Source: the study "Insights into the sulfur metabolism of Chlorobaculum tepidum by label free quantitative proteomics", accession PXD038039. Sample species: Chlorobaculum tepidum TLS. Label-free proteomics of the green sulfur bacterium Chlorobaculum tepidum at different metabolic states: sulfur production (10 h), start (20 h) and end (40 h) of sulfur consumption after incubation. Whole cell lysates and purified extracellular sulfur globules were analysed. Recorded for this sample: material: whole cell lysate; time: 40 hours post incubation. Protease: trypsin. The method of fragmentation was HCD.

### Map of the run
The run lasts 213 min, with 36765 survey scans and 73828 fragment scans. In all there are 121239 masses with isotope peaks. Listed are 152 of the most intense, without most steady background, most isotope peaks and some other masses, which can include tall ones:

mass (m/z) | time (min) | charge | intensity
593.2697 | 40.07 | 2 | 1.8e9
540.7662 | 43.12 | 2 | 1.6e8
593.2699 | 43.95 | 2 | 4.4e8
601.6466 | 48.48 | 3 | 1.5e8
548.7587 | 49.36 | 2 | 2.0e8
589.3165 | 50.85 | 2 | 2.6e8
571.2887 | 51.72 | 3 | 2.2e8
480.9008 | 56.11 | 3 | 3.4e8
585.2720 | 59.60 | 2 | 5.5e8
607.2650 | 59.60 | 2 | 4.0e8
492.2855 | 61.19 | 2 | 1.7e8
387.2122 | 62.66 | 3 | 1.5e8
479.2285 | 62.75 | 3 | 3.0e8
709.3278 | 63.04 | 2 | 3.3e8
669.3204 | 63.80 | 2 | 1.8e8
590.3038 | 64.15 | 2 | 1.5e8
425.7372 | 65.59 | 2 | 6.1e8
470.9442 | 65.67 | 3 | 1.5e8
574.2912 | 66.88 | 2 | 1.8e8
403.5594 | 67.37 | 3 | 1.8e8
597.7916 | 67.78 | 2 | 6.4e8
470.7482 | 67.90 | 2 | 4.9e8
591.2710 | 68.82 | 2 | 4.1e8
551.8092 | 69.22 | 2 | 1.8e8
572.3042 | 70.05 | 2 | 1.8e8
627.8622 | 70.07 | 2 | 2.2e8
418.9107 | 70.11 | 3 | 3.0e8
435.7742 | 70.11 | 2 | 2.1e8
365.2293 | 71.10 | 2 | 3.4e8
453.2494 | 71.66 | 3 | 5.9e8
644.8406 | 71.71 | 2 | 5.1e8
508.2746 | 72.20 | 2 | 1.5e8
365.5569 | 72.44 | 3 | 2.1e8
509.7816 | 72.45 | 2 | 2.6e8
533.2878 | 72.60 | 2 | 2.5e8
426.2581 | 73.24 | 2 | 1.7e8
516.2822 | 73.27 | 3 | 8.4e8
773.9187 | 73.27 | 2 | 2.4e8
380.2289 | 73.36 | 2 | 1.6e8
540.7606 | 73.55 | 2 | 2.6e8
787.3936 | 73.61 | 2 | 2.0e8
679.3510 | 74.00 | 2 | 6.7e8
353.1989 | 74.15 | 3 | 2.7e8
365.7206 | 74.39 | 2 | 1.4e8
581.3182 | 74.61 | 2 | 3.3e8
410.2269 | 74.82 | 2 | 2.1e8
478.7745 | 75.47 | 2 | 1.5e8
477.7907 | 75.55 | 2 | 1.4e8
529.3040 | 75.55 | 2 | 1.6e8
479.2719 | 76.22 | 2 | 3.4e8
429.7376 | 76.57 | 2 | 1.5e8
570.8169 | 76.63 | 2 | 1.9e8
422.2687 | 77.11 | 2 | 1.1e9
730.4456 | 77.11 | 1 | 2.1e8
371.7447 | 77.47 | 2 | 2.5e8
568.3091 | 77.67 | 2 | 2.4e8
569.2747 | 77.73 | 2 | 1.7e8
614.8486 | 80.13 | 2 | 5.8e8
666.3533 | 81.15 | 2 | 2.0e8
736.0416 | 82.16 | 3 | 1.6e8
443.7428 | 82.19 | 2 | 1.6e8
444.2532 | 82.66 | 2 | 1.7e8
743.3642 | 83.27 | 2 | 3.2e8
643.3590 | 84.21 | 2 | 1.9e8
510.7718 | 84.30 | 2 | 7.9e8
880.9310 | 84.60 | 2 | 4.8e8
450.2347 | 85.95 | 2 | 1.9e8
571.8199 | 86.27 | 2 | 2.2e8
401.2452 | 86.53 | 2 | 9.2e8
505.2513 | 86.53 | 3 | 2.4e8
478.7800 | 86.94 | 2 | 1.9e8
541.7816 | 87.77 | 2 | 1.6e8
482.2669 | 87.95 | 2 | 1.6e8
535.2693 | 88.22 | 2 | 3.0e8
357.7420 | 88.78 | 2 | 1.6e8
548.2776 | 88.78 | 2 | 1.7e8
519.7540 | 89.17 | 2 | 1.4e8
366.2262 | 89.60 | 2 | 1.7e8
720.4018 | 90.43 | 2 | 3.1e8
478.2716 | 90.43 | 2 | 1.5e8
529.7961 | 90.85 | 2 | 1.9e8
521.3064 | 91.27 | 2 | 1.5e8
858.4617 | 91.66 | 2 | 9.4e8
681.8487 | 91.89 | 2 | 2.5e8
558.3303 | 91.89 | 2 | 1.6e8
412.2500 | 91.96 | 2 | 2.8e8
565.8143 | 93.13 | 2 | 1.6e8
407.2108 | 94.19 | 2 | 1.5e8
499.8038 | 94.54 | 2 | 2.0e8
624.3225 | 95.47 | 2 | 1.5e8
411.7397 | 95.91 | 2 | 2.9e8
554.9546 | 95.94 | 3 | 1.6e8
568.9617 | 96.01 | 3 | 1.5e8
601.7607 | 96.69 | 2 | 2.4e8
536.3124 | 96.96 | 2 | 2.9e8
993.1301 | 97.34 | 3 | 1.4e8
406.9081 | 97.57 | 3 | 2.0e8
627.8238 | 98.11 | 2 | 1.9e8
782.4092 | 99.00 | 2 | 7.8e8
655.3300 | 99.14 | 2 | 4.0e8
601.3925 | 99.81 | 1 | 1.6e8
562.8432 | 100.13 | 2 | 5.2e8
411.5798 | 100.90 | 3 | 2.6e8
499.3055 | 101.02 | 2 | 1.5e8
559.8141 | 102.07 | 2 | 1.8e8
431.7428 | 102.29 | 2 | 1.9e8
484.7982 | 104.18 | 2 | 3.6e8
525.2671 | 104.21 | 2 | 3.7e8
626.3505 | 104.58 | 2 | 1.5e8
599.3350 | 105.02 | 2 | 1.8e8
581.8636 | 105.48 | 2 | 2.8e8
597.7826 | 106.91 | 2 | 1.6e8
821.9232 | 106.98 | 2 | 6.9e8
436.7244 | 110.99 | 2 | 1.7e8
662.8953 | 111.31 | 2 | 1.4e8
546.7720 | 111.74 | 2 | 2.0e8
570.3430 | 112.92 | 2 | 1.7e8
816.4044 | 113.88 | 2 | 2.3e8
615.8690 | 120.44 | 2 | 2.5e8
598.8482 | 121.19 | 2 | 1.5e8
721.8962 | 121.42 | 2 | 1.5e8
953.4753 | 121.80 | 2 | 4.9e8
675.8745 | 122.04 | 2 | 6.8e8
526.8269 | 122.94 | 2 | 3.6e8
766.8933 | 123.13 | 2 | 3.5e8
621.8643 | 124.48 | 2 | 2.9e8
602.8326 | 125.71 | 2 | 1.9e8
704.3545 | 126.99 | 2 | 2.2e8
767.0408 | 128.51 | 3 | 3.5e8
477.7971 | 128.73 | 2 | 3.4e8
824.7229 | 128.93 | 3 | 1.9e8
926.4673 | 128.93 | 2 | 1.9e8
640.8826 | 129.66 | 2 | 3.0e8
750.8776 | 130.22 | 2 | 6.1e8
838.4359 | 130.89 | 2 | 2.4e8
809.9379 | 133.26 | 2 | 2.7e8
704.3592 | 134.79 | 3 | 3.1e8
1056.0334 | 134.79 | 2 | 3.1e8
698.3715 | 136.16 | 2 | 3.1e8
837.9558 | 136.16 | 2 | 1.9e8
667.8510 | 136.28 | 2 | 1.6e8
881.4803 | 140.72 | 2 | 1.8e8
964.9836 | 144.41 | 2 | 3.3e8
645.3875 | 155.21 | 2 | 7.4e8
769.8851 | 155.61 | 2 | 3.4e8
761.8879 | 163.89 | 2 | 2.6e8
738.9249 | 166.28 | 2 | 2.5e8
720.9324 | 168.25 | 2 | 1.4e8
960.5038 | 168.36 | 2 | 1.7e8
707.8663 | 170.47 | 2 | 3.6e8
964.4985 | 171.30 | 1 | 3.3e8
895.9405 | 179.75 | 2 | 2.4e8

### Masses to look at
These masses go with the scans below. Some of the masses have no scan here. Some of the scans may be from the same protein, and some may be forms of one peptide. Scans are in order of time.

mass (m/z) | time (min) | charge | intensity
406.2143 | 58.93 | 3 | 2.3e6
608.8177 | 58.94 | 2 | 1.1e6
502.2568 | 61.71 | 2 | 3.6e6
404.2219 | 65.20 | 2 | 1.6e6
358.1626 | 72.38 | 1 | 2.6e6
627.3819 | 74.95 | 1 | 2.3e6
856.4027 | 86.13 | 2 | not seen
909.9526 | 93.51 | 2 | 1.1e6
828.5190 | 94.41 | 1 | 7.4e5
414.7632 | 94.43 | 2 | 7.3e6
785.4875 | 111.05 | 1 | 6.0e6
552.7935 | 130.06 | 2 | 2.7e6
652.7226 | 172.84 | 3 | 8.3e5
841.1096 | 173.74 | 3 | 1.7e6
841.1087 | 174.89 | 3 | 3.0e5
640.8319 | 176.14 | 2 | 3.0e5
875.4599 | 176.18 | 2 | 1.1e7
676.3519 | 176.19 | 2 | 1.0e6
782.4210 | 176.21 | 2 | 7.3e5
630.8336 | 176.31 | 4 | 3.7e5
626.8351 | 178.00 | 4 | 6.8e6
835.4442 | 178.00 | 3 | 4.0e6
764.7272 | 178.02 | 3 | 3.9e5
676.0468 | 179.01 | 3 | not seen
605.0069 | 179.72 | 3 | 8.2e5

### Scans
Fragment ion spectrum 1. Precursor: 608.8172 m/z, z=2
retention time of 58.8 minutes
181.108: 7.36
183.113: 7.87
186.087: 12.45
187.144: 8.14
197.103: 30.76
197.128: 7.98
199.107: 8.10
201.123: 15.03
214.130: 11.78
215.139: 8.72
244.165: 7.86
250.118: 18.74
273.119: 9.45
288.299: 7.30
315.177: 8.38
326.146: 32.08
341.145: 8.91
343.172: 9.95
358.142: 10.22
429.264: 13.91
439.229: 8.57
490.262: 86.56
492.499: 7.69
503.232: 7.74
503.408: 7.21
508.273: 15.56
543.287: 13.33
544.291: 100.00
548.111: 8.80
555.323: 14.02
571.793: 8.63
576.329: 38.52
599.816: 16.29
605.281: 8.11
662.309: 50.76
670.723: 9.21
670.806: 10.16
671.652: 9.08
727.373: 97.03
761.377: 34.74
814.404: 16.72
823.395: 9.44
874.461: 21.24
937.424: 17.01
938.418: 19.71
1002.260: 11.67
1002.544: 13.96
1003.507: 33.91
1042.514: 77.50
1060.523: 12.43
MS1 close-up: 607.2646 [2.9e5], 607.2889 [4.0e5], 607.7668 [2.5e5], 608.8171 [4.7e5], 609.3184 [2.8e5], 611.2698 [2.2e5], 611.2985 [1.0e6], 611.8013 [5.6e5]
Peptide call: GREIVGDSIDR
Assignment confidence: 99%
What each peak is:
183.113 int(SI-H2O)
197.103 b2-NH3
201.123 int(SI)
214.130 b2
273.119 y2-NH3
315.177 a3
326.146 b3-NH3
343.172 b3
439.229 b4-NH3
490.262 y4
555.323 b5
571.793 y10-NH3²⁺
599.816 p-H2O²⁺
662.309 y6
727.373 b7
761.377 y7
814.404 b8
874.461 y8
1003.507 y9
1042.514 b10

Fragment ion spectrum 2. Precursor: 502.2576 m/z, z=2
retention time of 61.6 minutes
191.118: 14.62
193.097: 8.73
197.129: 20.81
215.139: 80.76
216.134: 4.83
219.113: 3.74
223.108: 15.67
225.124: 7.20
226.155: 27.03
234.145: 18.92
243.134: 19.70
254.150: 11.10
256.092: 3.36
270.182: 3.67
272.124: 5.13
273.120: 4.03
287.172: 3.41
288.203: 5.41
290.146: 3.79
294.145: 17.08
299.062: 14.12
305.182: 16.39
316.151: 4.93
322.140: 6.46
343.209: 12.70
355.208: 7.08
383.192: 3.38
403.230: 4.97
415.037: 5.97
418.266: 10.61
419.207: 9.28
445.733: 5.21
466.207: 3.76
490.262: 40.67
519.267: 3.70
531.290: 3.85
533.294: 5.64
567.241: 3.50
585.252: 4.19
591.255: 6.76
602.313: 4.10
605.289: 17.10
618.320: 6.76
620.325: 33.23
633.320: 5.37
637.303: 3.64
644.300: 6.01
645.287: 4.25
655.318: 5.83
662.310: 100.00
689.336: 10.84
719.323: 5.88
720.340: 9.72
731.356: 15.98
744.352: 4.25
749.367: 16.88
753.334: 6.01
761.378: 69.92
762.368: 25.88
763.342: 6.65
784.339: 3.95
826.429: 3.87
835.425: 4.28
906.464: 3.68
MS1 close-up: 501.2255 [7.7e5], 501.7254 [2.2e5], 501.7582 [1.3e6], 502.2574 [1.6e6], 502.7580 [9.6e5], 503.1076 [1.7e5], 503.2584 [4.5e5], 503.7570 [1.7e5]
Relative to scan 1, this peptide measures about 213.12 Da lighter. The peaks in common include scan 1's y4, y6 and y7.
Peptide call: EIVGDSIDR
Assignment confidence: 99%
What each peak is:
215.139 a2
225.124 b2-H2O
243.134 b2
270.182 int(IVG)
272.124 int(VGD)
273.120 y2-NH3
290.146 y2
294.145 y5-H2O²⁺
316.151 int(DSI)
403.230 y3
490.262 y4
605.289 y5
644.300 y6-H2O
645.287 y6-NH3
662.310 y6
744.352 y7-NH3
761.378 y7

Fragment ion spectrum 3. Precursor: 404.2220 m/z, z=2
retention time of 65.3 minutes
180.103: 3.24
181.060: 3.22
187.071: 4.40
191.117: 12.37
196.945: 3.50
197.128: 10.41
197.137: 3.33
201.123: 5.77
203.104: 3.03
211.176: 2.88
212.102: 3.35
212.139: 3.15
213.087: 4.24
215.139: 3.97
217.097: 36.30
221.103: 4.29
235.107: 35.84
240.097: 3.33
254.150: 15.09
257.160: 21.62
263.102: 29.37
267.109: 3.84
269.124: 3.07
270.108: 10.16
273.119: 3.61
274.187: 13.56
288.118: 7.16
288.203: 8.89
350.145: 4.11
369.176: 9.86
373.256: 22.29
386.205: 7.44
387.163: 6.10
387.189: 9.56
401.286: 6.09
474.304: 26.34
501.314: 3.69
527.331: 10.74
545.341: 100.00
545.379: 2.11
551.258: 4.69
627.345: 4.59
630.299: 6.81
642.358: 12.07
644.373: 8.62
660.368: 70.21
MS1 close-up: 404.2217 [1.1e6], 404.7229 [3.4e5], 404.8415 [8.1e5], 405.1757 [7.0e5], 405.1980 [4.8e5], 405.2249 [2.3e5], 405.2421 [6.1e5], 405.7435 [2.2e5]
Peptide call: FDATVVR
Assignment confidence: 99%
What each peak is:
187.071 int(DA)
201.123 int(TV)
235.107 a2
257.160 y2-NH3
263.102 b2
270.108 int(DAT-H2O)
274.187 y2
288.118 int(DAT)
373.256 y3
387.189 int(DATV)
474.304 y4
527.331 y5-H2O
545.341 y5
642.358 y6-H2O
660.368 y6

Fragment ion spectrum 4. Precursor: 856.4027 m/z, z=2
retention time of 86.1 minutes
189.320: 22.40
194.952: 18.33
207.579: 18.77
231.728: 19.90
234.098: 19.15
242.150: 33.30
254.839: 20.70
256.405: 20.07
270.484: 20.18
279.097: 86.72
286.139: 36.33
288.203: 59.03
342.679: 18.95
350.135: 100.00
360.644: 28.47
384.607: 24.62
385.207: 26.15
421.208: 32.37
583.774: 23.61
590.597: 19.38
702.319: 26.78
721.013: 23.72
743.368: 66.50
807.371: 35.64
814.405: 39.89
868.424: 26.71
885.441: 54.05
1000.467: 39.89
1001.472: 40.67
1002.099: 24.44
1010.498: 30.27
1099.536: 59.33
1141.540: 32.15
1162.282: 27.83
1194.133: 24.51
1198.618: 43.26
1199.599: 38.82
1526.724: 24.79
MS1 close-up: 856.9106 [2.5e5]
Peptide call: AAVAEEMAAVHDNDLR
Assignment confidence: 90%
What each peak is:
242.150 b3
288.203 y2
702.319 b7
868.424 y7
1010.498 y9
1141.540 y10

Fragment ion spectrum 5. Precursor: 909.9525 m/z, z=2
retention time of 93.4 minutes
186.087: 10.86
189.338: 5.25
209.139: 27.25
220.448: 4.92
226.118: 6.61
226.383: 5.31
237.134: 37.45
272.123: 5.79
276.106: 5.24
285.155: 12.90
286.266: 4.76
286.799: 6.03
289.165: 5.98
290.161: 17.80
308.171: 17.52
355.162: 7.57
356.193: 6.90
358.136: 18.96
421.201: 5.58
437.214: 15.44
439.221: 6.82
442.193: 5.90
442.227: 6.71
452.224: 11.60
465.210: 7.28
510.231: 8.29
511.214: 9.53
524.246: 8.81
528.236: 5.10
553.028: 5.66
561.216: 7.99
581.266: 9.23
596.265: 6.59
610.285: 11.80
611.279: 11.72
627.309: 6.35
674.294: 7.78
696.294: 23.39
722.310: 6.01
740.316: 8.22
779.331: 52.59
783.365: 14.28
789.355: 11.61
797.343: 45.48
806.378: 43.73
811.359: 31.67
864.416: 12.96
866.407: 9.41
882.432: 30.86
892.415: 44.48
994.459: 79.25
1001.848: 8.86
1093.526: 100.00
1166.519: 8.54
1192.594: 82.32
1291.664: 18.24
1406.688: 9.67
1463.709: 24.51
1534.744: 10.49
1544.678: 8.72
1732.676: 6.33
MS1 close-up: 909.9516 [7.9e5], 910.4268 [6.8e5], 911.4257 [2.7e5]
Peptide call: GLNAGDVVVTSPQENYR
Assignment confidence: 99%
What each peak is:
186.087 int(NA)
226.118 int(PQ)
272.123 int(GDV)
285.155 b3
355.162 int(PQE)
356.193 b4
358.136 int(NAGD)
442.193 int(SPQE)
452.224 y3
510.231 b6-H2O
511.214 b6-NH3
528.236 b6
581.266 y4
610.285 b7-NH3
627.309 b7
789.355 y6-NH3
806.378 y6
994.459 y8
1093.526 y9
1192.594 y10
1291.664 y11
1406.688 y12
1463.709 y13
1534.744 y14

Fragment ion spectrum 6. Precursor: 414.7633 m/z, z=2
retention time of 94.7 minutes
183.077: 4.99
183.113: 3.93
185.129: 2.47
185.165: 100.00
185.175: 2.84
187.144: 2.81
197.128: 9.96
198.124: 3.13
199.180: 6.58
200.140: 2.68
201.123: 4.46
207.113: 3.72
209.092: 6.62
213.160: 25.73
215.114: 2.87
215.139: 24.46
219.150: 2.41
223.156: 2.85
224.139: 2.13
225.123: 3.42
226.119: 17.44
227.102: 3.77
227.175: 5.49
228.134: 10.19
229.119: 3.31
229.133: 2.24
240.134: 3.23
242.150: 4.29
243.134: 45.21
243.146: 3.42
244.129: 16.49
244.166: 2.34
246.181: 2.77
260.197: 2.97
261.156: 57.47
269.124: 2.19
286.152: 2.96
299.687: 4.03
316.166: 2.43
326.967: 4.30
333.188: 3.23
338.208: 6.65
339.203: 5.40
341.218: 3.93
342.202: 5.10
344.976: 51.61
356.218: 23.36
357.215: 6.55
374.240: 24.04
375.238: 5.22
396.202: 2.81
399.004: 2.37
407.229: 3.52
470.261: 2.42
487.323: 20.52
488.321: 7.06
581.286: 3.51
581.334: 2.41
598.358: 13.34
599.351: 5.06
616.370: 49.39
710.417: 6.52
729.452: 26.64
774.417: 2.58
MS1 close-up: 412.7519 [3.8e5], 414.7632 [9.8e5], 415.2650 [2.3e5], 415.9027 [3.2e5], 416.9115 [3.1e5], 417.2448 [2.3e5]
Peptide call: VLELLNK
Assignment confidence: 99%
What each peak is:
185.165 a2
199.180 int(LL-CO)
200.140 int(LN-CO)
213.160 b2
215.139 int(LE-CO)
225.123 int(LE-H2O)
227.175 int(LL)
228.134 int(LN)
243.134 int(LE)
243.146 y2-H2O
244.129 y2-NH3
244.166 y4²⁺
261.156 y2
338.208 int(LEL-H2O)
341.218 int(LLN)
342.202 b3
356.218 int(LEL)
357.215 y3-NH3
374.240 y3
470.261 int(ELLN)
487.323 y4
598.358 y5-H2O
616.370 y5
729.452 y6

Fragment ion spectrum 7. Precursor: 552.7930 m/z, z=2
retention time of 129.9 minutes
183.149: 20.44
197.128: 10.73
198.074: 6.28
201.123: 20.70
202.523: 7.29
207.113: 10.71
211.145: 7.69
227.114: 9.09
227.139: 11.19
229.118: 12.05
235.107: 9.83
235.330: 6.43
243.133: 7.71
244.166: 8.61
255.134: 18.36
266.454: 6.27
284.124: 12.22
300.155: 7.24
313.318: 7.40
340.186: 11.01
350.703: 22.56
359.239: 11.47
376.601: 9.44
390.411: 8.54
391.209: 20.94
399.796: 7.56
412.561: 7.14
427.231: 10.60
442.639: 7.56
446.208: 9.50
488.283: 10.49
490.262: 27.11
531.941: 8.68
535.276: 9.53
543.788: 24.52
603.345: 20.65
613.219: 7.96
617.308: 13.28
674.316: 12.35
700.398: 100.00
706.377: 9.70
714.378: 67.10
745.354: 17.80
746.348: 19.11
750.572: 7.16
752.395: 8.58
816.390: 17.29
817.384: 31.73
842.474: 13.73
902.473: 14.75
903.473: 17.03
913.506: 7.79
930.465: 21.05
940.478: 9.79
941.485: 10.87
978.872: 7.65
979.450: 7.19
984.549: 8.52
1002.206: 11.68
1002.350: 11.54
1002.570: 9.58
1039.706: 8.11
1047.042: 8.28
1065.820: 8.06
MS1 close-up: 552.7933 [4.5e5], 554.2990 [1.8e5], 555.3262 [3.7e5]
Peptide call: NSTASREALR
Assignment confidence: 40%
What each peak is:
359.239 y3
488.283 y4
543.788 p-H2O²⁺
617.308 b6
714.378 y6-NH3
746.348 b7
817.384 b8
902.473 a9
930.465 b9
Likely co-fragmented peptide: DLAM(ox)QVAAAAPIEVSR, 3+, precursor 553.29. Ions: b2 229.118, b3 300.155, y4 490.262, y5 603.345, b6 674.316, y6 700.398, b7 745.354, b8 816.390, y8 842.474, y10 984.549

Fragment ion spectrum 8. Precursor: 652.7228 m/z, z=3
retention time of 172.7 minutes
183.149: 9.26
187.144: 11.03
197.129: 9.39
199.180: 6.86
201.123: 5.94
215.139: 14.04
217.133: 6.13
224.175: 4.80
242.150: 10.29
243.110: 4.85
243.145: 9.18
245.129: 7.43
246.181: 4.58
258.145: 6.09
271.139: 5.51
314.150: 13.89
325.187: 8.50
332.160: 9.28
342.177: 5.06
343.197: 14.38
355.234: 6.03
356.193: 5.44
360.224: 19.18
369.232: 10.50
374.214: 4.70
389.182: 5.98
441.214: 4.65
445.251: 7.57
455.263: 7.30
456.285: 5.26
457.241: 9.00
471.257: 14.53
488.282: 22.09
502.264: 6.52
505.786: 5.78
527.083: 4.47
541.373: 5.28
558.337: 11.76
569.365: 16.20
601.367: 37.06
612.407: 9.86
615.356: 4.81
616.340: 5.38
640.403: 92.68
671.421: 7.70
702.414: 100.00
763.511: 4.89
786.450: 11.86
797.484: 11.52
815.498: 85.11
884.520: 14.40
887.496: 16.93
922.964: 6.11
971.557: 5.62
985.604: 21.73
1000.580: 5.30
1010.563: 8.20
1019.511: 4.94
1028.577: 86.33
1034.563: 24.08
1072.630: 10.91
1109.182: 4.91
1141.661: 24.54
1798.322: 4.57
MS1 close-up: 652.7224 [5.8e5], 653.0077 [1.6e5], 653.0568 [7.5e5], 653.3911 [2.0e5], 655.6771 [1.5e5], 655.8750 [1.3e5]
Peptide call: KLEVVAPFSGILTLQNVK
Assignment confidence: 99%
What each peak is:
187.144 int(LT-CO)
197.129 int(LT-H2O)
215.139 int(LT)
217.133 int(PF-CO)
224.175 b2-H2O
242.150 int(LQ)
243.110 int(QN)
245.129 int(PF)
246.181 y2
258.145 int(SGI)
314.150 int(PFS-H2O)
332.160 int(PFS)
342.177 int(QNV)
343.197 y3-NH3
356.193 int(LQN)
360.224 y3
369.232 b7²⁺
389.182 int(PFSG)
455.263 int(LQNV)
456.285 y8-NH3²⁺
457.241 int(TLQN)
471.257 y4-NH3
488.282 y4
502.264 int(PFSGI)
505.786 b10-H2O²⁺
541.373 a5
569.365 b5
601.367 y5
612.407 a6
640.403 b6
702.414 y6
797.484 y7-H2O
815.498 y7
884.520 b8
971.557 b9
985.604 y9
1000.580 a10
1010.563 b10-H2O
1028.577 b10
1072.630 y10
1141.661 b11

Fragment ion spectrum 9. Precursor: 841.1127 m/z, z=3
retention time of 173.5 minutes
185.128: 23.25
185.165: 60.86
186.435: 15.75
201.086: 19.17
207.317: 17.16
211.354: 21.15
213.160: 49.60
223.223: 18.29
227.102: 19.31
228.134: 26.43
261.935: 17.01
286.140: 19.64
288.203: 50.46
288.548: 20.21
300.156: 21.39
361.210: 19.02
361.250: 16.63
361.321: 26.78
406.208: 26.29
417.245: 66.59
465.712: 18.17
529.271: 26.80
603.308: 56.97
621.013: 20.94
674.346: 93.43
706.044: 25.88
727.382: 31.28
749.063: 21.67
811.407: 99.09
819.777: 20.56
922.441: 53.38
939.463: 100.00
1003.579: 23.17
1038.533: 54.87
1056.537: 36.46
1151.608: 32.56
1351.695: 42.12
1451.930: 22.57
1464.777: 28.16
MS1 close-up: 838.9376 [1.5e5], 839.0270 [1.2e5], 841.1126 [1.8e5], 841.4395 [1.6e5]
Peptide call: IVEGPM(ox)KDAVIAELVQHAADELR via the M+1 peak
Assignment confidence: 98%
What each peak is:
185.128 int(IA)
185.165 a2
201.086 int(AE)
213.160 b2
228.134 int(VQ)
286.140 int(VEG)
288.203 y2
406.208 y7²⁺
417.245 y3
603.308 y5
674.346 y6
811.407 y7
922.441 y8-NH3
939.463 y8
1038.533 y9
1056.537 b10
1151.608 y10
1351.695 y12
1464.777 y13

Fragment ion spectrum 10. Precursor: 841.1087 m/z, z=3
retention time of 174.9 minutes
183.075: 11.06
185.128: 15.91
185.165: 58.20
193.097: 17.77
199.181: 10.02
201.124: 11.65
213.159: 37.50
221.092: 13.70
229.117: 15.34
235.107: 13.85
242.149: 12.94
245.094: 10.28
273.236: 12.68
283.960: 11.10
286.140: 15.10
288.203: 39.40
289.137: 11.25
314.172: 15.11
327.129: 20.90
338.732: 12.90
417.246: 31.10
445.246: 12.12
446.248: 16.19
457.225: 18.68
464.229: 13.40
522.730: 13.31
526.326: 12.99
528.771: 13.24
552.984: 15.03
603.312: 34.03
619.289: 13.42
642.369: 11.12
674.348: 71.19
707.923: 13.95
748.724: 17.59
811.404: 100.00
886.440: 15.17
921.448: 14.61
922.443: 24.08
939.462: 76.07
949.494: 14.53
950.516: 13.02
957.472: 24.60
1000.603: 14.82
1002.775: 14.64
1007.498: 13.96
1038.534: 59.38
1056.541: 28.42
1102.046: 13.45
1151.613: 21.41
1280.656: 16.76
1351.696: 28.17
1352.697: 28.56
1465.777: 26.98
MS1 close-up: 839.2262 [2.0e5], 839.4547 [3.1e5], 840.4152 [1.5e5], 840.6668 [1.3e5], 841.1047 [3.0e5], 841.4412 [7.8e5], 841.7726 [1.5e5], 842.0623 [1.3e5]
Peptide call: IVEGPM(ox)KDAVIAELVQHAADELR via the M+1 peak
Assignment confidence: 98%
What each peak is:
185.128 int(IA)
185.165 a2
201.124 int(VE-CO)
213.159 b2
229.117 int(VE)
245.094 int(PM(ox))
286.140 int(VEG)
288.203 y2
314.172 int(IAE)
417.246 y3
528.771 b10²⁺
603.312 y5
674.348 y6
811.404 y7
886.440 b8
921.448 y8-H2O
922.443 y8-NH3
939.462 y8
957.472 b9
1038.534 y9
1056.541 b10
1151.613 y10
1280.656 y11
1351.696 y12
1352.697 y12 M+1
1465.777 b14-NH3

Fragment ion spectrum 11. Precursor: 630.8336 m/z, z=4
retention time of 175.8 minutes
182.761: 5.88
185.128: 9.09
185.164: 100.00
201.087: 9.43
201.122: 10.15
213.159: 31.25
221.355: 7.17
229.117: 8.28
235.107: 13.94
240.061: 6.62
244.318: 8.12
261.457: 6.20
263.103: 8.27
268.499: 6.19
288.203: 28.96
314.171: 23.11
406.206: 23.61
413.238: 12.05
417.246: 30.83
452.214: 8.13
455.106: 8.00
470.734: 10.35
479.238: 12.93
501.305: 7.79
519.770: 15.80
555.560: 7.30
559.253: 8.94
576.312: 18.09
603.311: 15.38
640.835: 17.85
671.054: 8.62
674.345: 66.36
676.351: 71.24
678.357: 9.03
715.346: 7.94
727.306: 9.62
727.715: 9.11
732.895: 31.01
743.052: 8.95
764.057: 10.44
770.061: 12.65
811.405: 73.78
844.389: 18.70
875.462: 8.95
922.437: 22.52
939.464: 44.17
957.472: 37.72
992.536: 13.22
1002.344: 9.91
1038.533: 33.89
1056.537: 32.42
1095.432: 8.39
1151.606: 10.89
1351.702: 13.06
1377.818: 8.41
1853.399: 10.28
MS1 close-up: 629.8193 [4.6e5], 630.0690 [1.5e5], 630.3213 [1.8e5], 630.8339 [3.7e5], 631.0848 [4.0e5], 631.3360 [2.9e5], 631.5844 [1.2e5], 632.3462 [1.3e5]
Peptide call: IVEGPM(ox)KDAVIAELVQHAADELR
Assignment confidence: 99%
What each peak is:
185.128 int(IA)
185.164 a2
201.087 int(AE)
201.122 int(VE-CO)
213.159 b2
229.117 int(VE)
288.203 y2
314.171 int(IAE)
406.206 y7²⁺
413.238 int(VIAE)
417.246 y3
479.238 b9²⁺
519.770 y9²⁺
559.253 int(PM(ox)KDA)
576.312 y10²⁺
603.311 y5
640.835 y11²⁺
674.345 y6
676.351 y12²⁺
732.895 y13²⁺
770.061 y21³⁺
811.405 y7
875.462 y16²⁺
922.437 y8-NH3
939.464 y8
957.472 b9
992.536 b10-CH4SO
1038.533 y9
1056.537 b10
1351.702 y12

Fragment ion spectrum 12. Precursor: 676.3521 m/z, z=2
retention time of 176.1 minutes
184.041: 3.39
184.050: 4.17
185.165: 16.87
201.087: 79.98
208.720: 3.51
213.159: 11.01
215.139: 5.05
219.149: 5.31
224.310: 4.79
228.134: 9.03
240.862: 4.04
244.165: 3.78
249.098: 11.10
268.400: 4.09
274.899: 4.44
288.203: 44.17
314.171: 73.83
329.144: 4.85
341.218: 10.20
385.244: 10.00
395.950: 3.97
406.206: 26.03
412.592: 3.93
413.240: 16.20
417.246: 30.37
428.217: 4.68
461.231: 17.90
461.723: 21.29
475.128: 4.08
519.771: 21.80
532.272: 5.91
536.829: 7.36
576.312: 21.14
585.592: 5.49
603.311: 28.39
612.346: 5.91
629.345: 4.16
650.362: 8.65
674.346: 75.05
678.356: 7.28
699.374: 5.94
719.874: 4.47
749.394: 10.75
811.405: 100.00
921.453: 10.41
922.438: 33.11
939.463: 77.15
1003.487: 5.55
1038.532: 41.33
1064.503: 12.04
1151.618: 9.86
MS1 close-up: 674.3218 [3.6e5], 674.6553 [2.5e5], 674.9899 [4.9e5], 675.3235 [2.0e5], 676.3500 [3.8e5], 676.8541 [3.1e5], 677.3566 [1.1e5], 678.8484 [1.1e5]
Relative to scan 11, the neutral mass is about 1168.62 Da lighter. Shared peaks include that scan's y5, y6, y7, y7²⁺, y8, y9, y9²⁺ and y10²⁺.
Peptide call: AELVQHAADELR
Assignment confidence: 99%
What each peak is:
185.165 int(LV-CO)
201.087 b2
213.159 int(LV)
228.134 int(VQ)
288.203 y2
314.171 b3
341.218 int(LVQ)
385.244 a4
406.206 y7²⁺
413.240 b4
417.246 y3
461.231 y8-H2O²⁺
461.723 y8-NH3²⁺
519.771 y9²⁺
532.272 y4
576.312 y10²⁺
603.311 y5
650.362 a6
674.346 y6
678.356 b6
749.394 b7
811.405 y7
921.453 y8-H2O
922.438 y8-NH3
939.463 y8
1038.532 y9
1064.503 b10
1151.618 y10

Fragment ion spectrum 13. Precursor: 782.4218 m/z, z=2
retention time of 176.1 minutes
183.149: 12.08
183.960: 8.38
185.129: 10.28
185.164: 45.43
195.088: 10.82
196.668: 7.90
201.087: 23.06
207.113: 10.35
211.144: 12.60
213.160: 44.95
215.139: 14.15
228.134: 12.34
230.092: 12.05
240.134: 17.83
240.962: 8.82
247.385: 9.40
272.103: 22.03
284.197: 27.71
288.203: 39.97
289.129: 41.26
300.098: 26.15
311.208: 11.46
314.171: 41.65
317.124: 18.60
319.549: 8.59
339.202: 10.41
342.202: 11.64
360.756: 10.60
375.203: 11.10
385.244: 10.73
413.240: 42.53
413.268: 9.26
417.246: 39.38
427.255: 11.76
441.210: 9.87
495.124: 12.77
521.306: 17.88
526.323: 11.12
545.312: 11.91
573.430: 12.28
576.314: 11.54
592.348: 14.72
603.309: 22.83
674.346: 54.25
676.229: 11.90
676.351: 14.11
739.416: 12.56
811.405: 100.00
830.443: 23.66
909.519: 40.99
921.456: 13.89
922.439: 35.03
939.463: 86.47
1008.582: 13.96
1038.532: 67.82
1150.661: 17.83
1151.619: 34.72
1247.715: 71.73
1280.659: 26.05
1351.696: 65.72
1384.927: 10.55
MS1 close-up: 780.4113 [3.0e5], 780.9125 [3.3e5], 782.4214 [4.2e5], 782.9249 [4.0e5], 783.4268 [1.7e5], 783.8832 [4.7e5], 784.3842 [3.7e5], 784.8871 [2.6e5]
Compared with scan 12, this peptide measures about 212.14 Da heavier. The two peak together, so the shorter may have broken off the longer in the ion source. Recurring here: scan 12's y3, y5, y6, y7, y8, y9, y10 and y10²⁺. Moved by the same mass: scan 12's b3 to 526.323 (b5 here).
Peptide call: VIAELVQHAADELR
Assignment confidence: 90%
What each peak is:
185.129 int(IA)
185.164 a2
201.087 int(AE)
213.160 b2
228.134 int(VQ)
284.197 b3
288.203 y2
314.171 int(IAE)
342.202 int(ELV)
385.244 a4
413.240 b4
417.246 y3
427.255 int(IAEL)
526.323 b5
576.314 y10²⁺
603.309 y5
674.346 y6
676.351 y12²⁺
811.405 y7
921.456 y8-H2O
922.439 y8-NH3
939.463 y8
1038.532 y9
1151.619 y10
1280.659 y11
1351.696 y12

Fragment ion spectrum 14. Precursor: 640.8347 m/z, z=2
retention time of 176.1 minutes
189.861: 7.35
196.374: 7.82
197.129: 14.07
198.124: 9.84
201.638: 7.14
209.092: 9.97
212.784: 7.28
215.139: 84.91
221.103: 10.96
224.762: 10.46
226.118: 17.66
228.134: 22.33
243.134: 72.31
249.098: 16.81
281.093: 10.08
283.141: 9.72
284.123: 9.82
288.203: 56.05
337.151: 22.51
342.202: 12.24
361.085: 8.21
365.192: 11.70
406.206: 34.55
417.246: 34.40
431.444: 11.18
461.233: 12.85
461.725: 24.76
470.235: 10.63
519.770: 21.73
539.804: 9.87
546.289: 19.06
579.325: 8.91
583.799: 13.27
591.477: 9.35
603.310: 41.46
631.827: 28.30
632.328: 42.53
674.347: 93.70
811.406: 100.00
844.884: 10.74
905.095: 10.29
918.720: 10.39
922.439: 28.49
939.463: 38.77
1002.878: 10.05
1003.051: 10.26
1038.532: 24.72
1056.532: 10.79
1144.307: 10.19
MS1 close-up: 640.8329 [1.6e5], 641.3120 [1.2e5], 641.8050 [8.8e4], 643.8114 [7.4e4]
Against scan 12, the neutral mass is about 71.03 Da lighter. Shared peaks include scan 12's y3, y5, y6, y7, y7²⁺, y8, y9 and y9²⁺. Shifted by that mass: that scan's b3 to 243.134 (b2 here), b4 to 342.202 (b3 here).
Peptide call: ELVQHAADELR
Assignment confidence: 99%
What each peak is:
215.139 a2
228.134 int(VQ)
243.134 b2
288.203 y2
342.202 b3
365.192 int(VQH)
406.206 y7²⁺
417.246 y3
461.233 y8-H2O²⁺
461.725 y8-NH3²⁺
470.235 y8²⁺
519.770 y9²⁺
603.310 y5
631.827 p-H2O²⁺
632.328 p-H2O²⁺ M+1
674.347 y6
811.406 y7
922.439 y8-NH3
939.463 y8
1038.532 y9

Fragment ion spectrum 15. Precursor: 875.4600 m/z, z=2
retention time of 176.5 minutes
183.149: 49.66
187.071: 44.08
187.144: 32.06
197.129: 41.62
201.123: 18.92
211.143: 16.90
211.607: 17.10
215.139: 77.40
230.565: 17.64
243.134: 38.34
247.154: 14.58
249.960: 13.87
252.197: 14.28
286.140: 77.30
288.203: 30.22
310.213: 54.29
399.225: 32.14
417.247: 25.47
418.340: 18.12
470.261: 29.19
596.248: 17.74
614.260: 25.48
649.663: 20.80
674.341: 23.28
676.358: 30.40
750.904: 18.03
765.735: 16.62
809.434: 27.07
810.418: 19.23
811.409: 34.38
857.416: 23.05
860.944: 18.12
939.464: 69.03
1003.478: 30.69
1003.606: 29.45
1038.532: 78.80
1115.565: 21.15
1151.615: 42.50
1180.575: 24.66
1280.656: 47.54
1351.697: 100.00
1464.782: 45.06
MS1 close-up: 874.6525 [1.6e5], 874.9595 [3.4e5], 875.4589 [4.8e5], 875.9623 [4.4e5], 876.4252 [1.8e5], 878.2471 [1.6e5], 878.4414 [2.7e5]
Relative to scan 13, this peptide measures about 186.08 Da heavier. The two peak together, so the shorter may have broken off the longer in the ion source. The peaks in common include that scan's y6, y7, y8, y9, y10, y11, y12 and y12²⁺. Shifted by that mass: that scan's b2 to 399.225 (b4 here).
Peptide call: DAVIAELVQHAADELR
Assignment confidence: 99%
What each peak is:
187.071 b2
215.139 int(EL-CO)
243.134 int(EL)
286.140 b3
288.203 y2
399.225 b4
417.247 y3
470.261 b5
674.341 y6
676.358 y12²⁺
809.434 y15-NH3²⁺
811.409 y7
939.464 y8
1038.532 y9
1151.615 y10
1280.656 y11
1351.697 y12
1464.782 y13

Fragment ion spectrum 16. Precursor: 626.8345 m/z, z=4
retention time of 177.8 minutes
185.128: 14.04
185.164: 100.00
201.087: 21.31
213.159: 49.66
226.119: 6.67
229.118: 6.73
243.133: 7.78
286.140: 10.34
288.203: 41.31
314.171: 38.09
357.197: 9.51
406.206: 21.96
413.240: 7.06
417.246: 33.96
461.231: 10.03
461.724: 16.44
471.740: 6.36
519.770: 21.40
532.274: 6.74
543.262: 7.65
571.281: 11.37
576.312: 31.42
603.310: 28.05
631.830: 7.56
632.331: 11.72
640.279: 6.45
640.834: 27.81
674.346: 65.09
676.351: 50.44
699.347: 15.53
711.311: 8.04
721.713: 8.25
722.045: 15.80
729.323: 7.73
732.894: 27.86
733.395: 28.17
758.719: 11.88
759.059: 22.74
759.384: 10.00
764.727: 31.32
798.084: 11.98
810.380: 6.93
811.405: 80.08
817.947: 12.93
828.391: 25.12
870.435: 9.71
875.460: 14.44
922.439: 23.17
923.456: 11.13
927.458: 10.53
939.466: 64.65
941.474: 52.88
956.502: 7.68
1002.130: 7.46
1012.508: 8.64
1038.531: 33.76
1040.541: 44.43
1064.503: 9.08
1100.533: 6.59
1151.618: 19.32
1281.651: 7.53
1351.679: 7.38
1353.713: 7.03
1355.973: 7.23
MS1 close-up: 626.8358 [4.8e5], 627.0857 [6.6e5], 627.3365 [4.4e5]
Compared with scan 11, this peptide measures about 16.00 Da lighter. Recurring here: that scan's y8, y9, y9²⁺, y10²⁺, y11²⁺, y12²⁺, y13²⁺ and y16²⁺. Moved by the same mass, divided by the ion's charge: that scan's b9 to 941.474, b10 to 1040.541, y21³⁺ to 764.727.
Peptide call: IVEGPMKDAVIAELVQHAADELR
Assignment confidence: 99%
What each peak is:
185.128 int(IA)
185.164 a2
201.087 int(AE)
213.159 b2
229.118 int(VE)
243.133 int(EL)
286.140 int(VEG)
288.203 y2
314.171 int(IAE)
357.197 int(PMK)
406.206 y7²⁺
413.240 int(VIAE)
417.246 y3
461.231 y8-H2O²⁺
461.724 y8-NH3²⁺
519.770 y9²⁺
532.274 y4
543.262 int(PMKDA)
576.312 y10²⁺
603.310 y5
631.830 y11-H2O²⁺
632.331 y11-H2O²⁺ M+1
640.834 y11²⁺
674.346 y6
676.351 y12²⁺
721.713 y20³⁺
722.045 y20³⁺ M+1
732.894 y13²⁺
733.395 y13²⁺ M+1
764.727 y21³⁺
811.405 y7
817.947 y15²⁺
870.435 b8
875.460 y16²⁺
922.439 y8-NH3
939.466 y8
941.474 b9
1038.531 y9
1040.541 b10
1151.618 y10
1353.713 b13

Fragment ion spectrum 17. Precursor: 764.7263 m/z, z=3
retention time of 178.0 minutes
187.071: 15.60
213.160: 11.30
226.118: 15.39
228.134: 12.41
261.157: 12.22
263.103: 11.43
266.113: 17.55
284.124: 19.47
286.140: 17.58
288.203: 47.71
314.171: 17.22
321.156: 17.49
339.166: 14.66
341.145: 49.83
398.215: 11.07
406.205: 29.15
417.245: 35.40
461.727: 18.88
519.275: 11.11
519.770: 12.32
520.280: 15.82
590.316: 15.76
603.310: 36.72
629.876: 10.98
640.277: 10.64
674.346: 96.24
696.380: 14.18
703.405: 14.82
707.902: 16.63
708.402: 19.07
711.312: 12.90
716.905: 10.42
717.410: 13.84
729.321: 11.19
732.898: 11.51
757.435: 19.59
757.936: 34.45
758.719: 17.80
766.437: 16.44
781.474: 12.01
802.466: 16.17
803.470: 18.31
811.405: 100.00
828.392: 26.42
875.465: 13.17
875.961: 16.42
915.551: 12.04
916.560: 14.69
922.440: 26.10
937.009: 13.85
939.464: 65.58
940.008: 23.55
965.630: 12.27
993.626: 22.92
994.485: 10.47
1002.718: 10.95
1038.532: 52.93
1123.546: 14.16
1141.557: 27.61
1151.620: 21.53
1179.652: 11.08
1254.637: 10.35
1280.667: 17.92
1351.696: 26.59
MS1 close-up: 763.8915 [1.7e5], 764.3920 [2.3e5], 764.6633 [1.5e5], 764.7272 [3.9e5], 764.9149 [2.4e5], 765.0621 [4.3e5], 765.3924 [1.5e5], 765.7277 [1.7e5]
Against scan 16, this peptide measures about 212.15 Da lighter. The two peak together, so the shorter may have broken off the longer in the ion source. Recurring here: that scan's y7, y7²⁺, y8, y9, y9²⁺, y10, y13²⁺ and y16²⁺. Shifted by that mass: scan 16's b9 to 729.321 (b7 here), b10 to 828.392 (b8 here), b13 to 1141.557 (b11 here).
Peptide call: EGPMKDAVIAELVQHAADELR
Assignment confidence: 99%
What each peak is:
187.071 b2
213.160 int(VI)
228.134 int(VQ)
266.113 b3-H2O
284.124 b3
286.140 int(DAV)
288.203 y2
314.171 int(IAE)
406.205 y7²⁺
417.245 y3
461.727 y8-NH3²⁺
519.770 y9²⁺
603.310 y5
640.277 b6-H2O
674.346 y6
711.312 b7-H2O
729.321 b7
732.898 y13²⁺
758.719 p-H2O³⁺
811.405 y7
828.392 b8
875.465 y16²⁺
875.961 y16²⁺ M+1
922.440 y8-NH3
939.464 y8
1038.532 y9
1123.546 b11-H2O
1141.557 b11
1151.620 y10
1254.637 b12
1280.667 y11
1351.696 y12

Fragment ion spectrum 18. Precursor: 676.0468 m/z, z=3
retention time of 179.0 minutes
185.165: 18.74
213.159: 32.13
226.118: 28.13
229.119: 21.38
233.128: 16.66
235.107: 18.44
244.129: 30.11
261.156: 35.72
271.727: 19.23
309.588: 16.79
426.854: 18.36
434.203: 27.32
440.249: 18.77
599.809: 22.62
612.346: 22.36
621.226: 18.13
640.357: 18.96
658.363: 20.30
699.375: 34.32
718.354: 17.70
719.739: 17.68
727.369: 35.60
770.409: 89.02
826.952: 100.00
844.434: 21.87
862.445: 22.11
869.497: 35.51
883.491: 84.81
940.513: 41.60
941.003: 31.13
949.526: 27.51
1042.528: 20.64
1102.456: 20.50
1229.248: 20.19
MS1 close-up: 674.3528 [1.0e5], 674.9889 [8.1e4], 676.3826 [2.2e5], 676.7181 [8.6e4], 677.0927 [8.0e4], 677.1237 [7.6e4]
Peptide call: GREIVGDSIDRVLELLNK
Assignment confidence: 90%
What each peak is:
185.165 int(IV-CO)
213.159 int(IV)
229.119 int(ID)
244.129 y2-NH3
261.156 y2
599.809 b11²⁺
612.346 b6
699.375 a7
727.369 b7
770.409 b14²⁺
826.952 b15²⁺
883.491 b16²⁺
940.513 b17²⁺

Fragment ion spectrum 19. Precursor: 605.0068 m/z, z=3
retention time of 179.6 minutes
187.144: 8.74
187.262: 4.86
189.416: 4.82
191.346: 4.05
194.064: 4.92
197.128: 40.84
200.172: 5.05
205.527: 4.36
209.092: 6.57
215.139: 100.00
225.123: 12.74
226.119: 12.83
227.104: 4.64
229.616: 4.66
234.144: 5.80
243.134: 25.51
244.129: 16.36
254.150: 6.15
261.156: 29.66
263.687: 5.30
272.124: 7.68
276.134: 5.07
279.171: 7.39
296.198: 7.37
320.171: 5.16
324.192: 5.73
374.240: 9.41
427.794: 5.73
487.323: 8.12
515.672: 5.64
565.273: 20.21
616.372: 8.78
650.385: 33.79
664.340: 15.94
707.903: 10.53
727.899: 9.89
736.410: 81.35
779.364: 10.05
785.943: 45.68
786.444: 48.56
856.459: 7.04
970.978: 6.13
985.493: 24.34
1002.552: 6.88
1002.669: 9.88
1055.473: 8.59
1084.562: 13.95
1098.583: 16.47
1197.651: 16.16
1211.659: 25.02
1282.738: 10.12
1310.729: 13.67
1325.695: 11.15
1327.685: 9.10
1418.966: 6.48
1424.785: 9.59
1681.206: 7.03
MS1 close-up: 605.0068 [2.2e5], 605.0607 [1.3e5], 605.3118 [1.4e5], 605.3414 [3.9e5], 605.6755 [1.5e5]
Against scan 6, the neutral mass is about 984.49 Da heavier. Shared peaks include that scan's y2, y3, y4 and y5. Shifted by that mass, divided by the ion's charge: scan 6's b2 to 1197.651 (b11 here), y4²⁺ to 736.410 (y13²⁺ here).
Peptide call: EIVGDSIDRVLELLNK
Assignment confidence: 99%
What each peak is:
215.139 a2
225.123 b2-H2O
243.134 b2
244.129 y2-NH3
261.156 y2
272.124 int(VGD)
324.192 b3-H2O
374.240 y3
487.323 y4
616.372 y5
650.385 y11²⁺
707.903 y12²⁺
727.899 y13-NH3²⁺
736.410 y13²⁺
785.943 y14²⁺
786.444 y14²⁺ M+1
985.493 b9
1084.562 b10
1197.651 b11
1282.738 y11-NH3

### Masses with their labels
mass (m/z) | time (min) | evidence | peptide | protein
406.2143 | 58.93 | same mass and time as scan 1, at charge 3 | GREIVGDSIDR | Ferritin/DPS domain-containing protein (Q8KCT3)
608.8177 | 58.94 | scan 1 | GREIVGDSIDR | Ferritin/DPS domain-containing protein (Q8KCT3)
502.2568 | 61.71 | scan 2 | EIVGDSIDR | Ferritin/DPS domain-containing protein (Q8KCT3)
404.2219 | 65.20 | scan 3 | FDATVVR | Membrane fusion protein, putative (Q8KF67)
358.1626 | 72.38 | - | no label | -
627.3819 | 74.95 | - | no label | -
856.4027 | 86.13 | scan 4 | AAVAEEMAAVHDNDLR | Membrane fusion protein, putative (Q8KF67)
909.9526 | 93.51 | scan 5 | GLNAGDVVVTSPQENYR | Membrane fusion protein, putative (Q8KF67)
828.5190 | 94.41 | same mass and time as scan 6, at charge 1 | VLELLNK | Ferritin/DPS domain-containing protein (Q8KCT3)
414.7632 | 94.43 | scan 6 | VLELLNK | Ferritin/DPS domain-containing protein (Q8KCT3)
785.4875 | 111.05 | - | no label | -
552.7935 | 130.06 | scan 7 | NSTASREALR (only a guess) | Membrane fusion protein, putative (Q8KF67), if the peptide is right
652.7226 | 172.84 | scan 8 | KLEVVAPFSGILTLQNVK | Membrane fusion protein, putative (Q8KF67)
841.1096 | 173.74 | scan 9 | IVEGPM(ox)KDAVIAELVQHAADELR via the M+1 peak | Ferritin/DPS domain-containing protein (Q8KCT3)
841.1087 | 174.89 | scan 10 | IVEGPM(ox)KDAVIAELVQHAADELR via the M+1 peak | Ferritin/DPS domain-containing protein (Q8KCT3)
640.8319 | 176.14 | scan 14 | ELVQHAADELR | Ferritin/DPS domain-containing protein (Q8KCT3)
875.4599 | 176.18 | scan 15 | DAVIAELVQHAADELR | Ferritin/DPS domain-containing protein (Q8KCT3)
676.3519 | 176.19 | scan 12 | AELVQHAADELR | Ferritin/DPS domain-containing protein (Q8KCT3)
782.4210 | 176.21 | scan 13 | VIAELVQHAADELR | Ferritin/DPS domain-containing protein (Q8KCT3)
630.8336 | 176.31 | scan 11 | IVEGPM(ox)KDAVIAELVQHAADELR | Ferritin/DPS domain-containing protein (Q8KCT3)
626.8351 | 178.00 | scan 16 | IVEGPMKDAVIAELVQHAADELR | Ferritin/DPS domain-containing protein (Q8KCT3)
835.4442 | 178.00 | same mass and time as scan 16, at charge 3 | IVEGPMKDAVIAELVQHAADELR | Ferritin/DPS domain-containing protein (Q8KCT3)
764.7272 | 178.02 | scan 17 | EGPMKDAVIAELVQHAADELR | Ferritin/DPS domain-containing protein (Q8KCT3)
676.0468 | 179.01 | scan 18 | GREIVGDSIDRVLELLNK | Ferritin/DPS domain-containing protein (Q8KCT3)
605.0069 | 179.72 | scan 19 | EIVGDSIDRVLELLNK | Ferritin/DPS domain-containing protein (Q8KCT3)

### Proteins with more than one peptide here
- Scans 1, 2, 6, 9, 10, 11, 12, 13, 14, 15, 16, 17, 18 and 19: 11 peptides of Ferritin/DPS domain-containing protein (CT1328, Q8KCT3). These scans cover residues 5-22 and 40-62 of its 164 residues.
- Scans 3, 4, 5 and 8: 4 peptides of Membrane fusion protein, putative (CT0464, Q8KF67). These scans cover residues 105-120, 168-185, 237-243 and 331-347 of its 363 residues. Scan 7 may belong here too.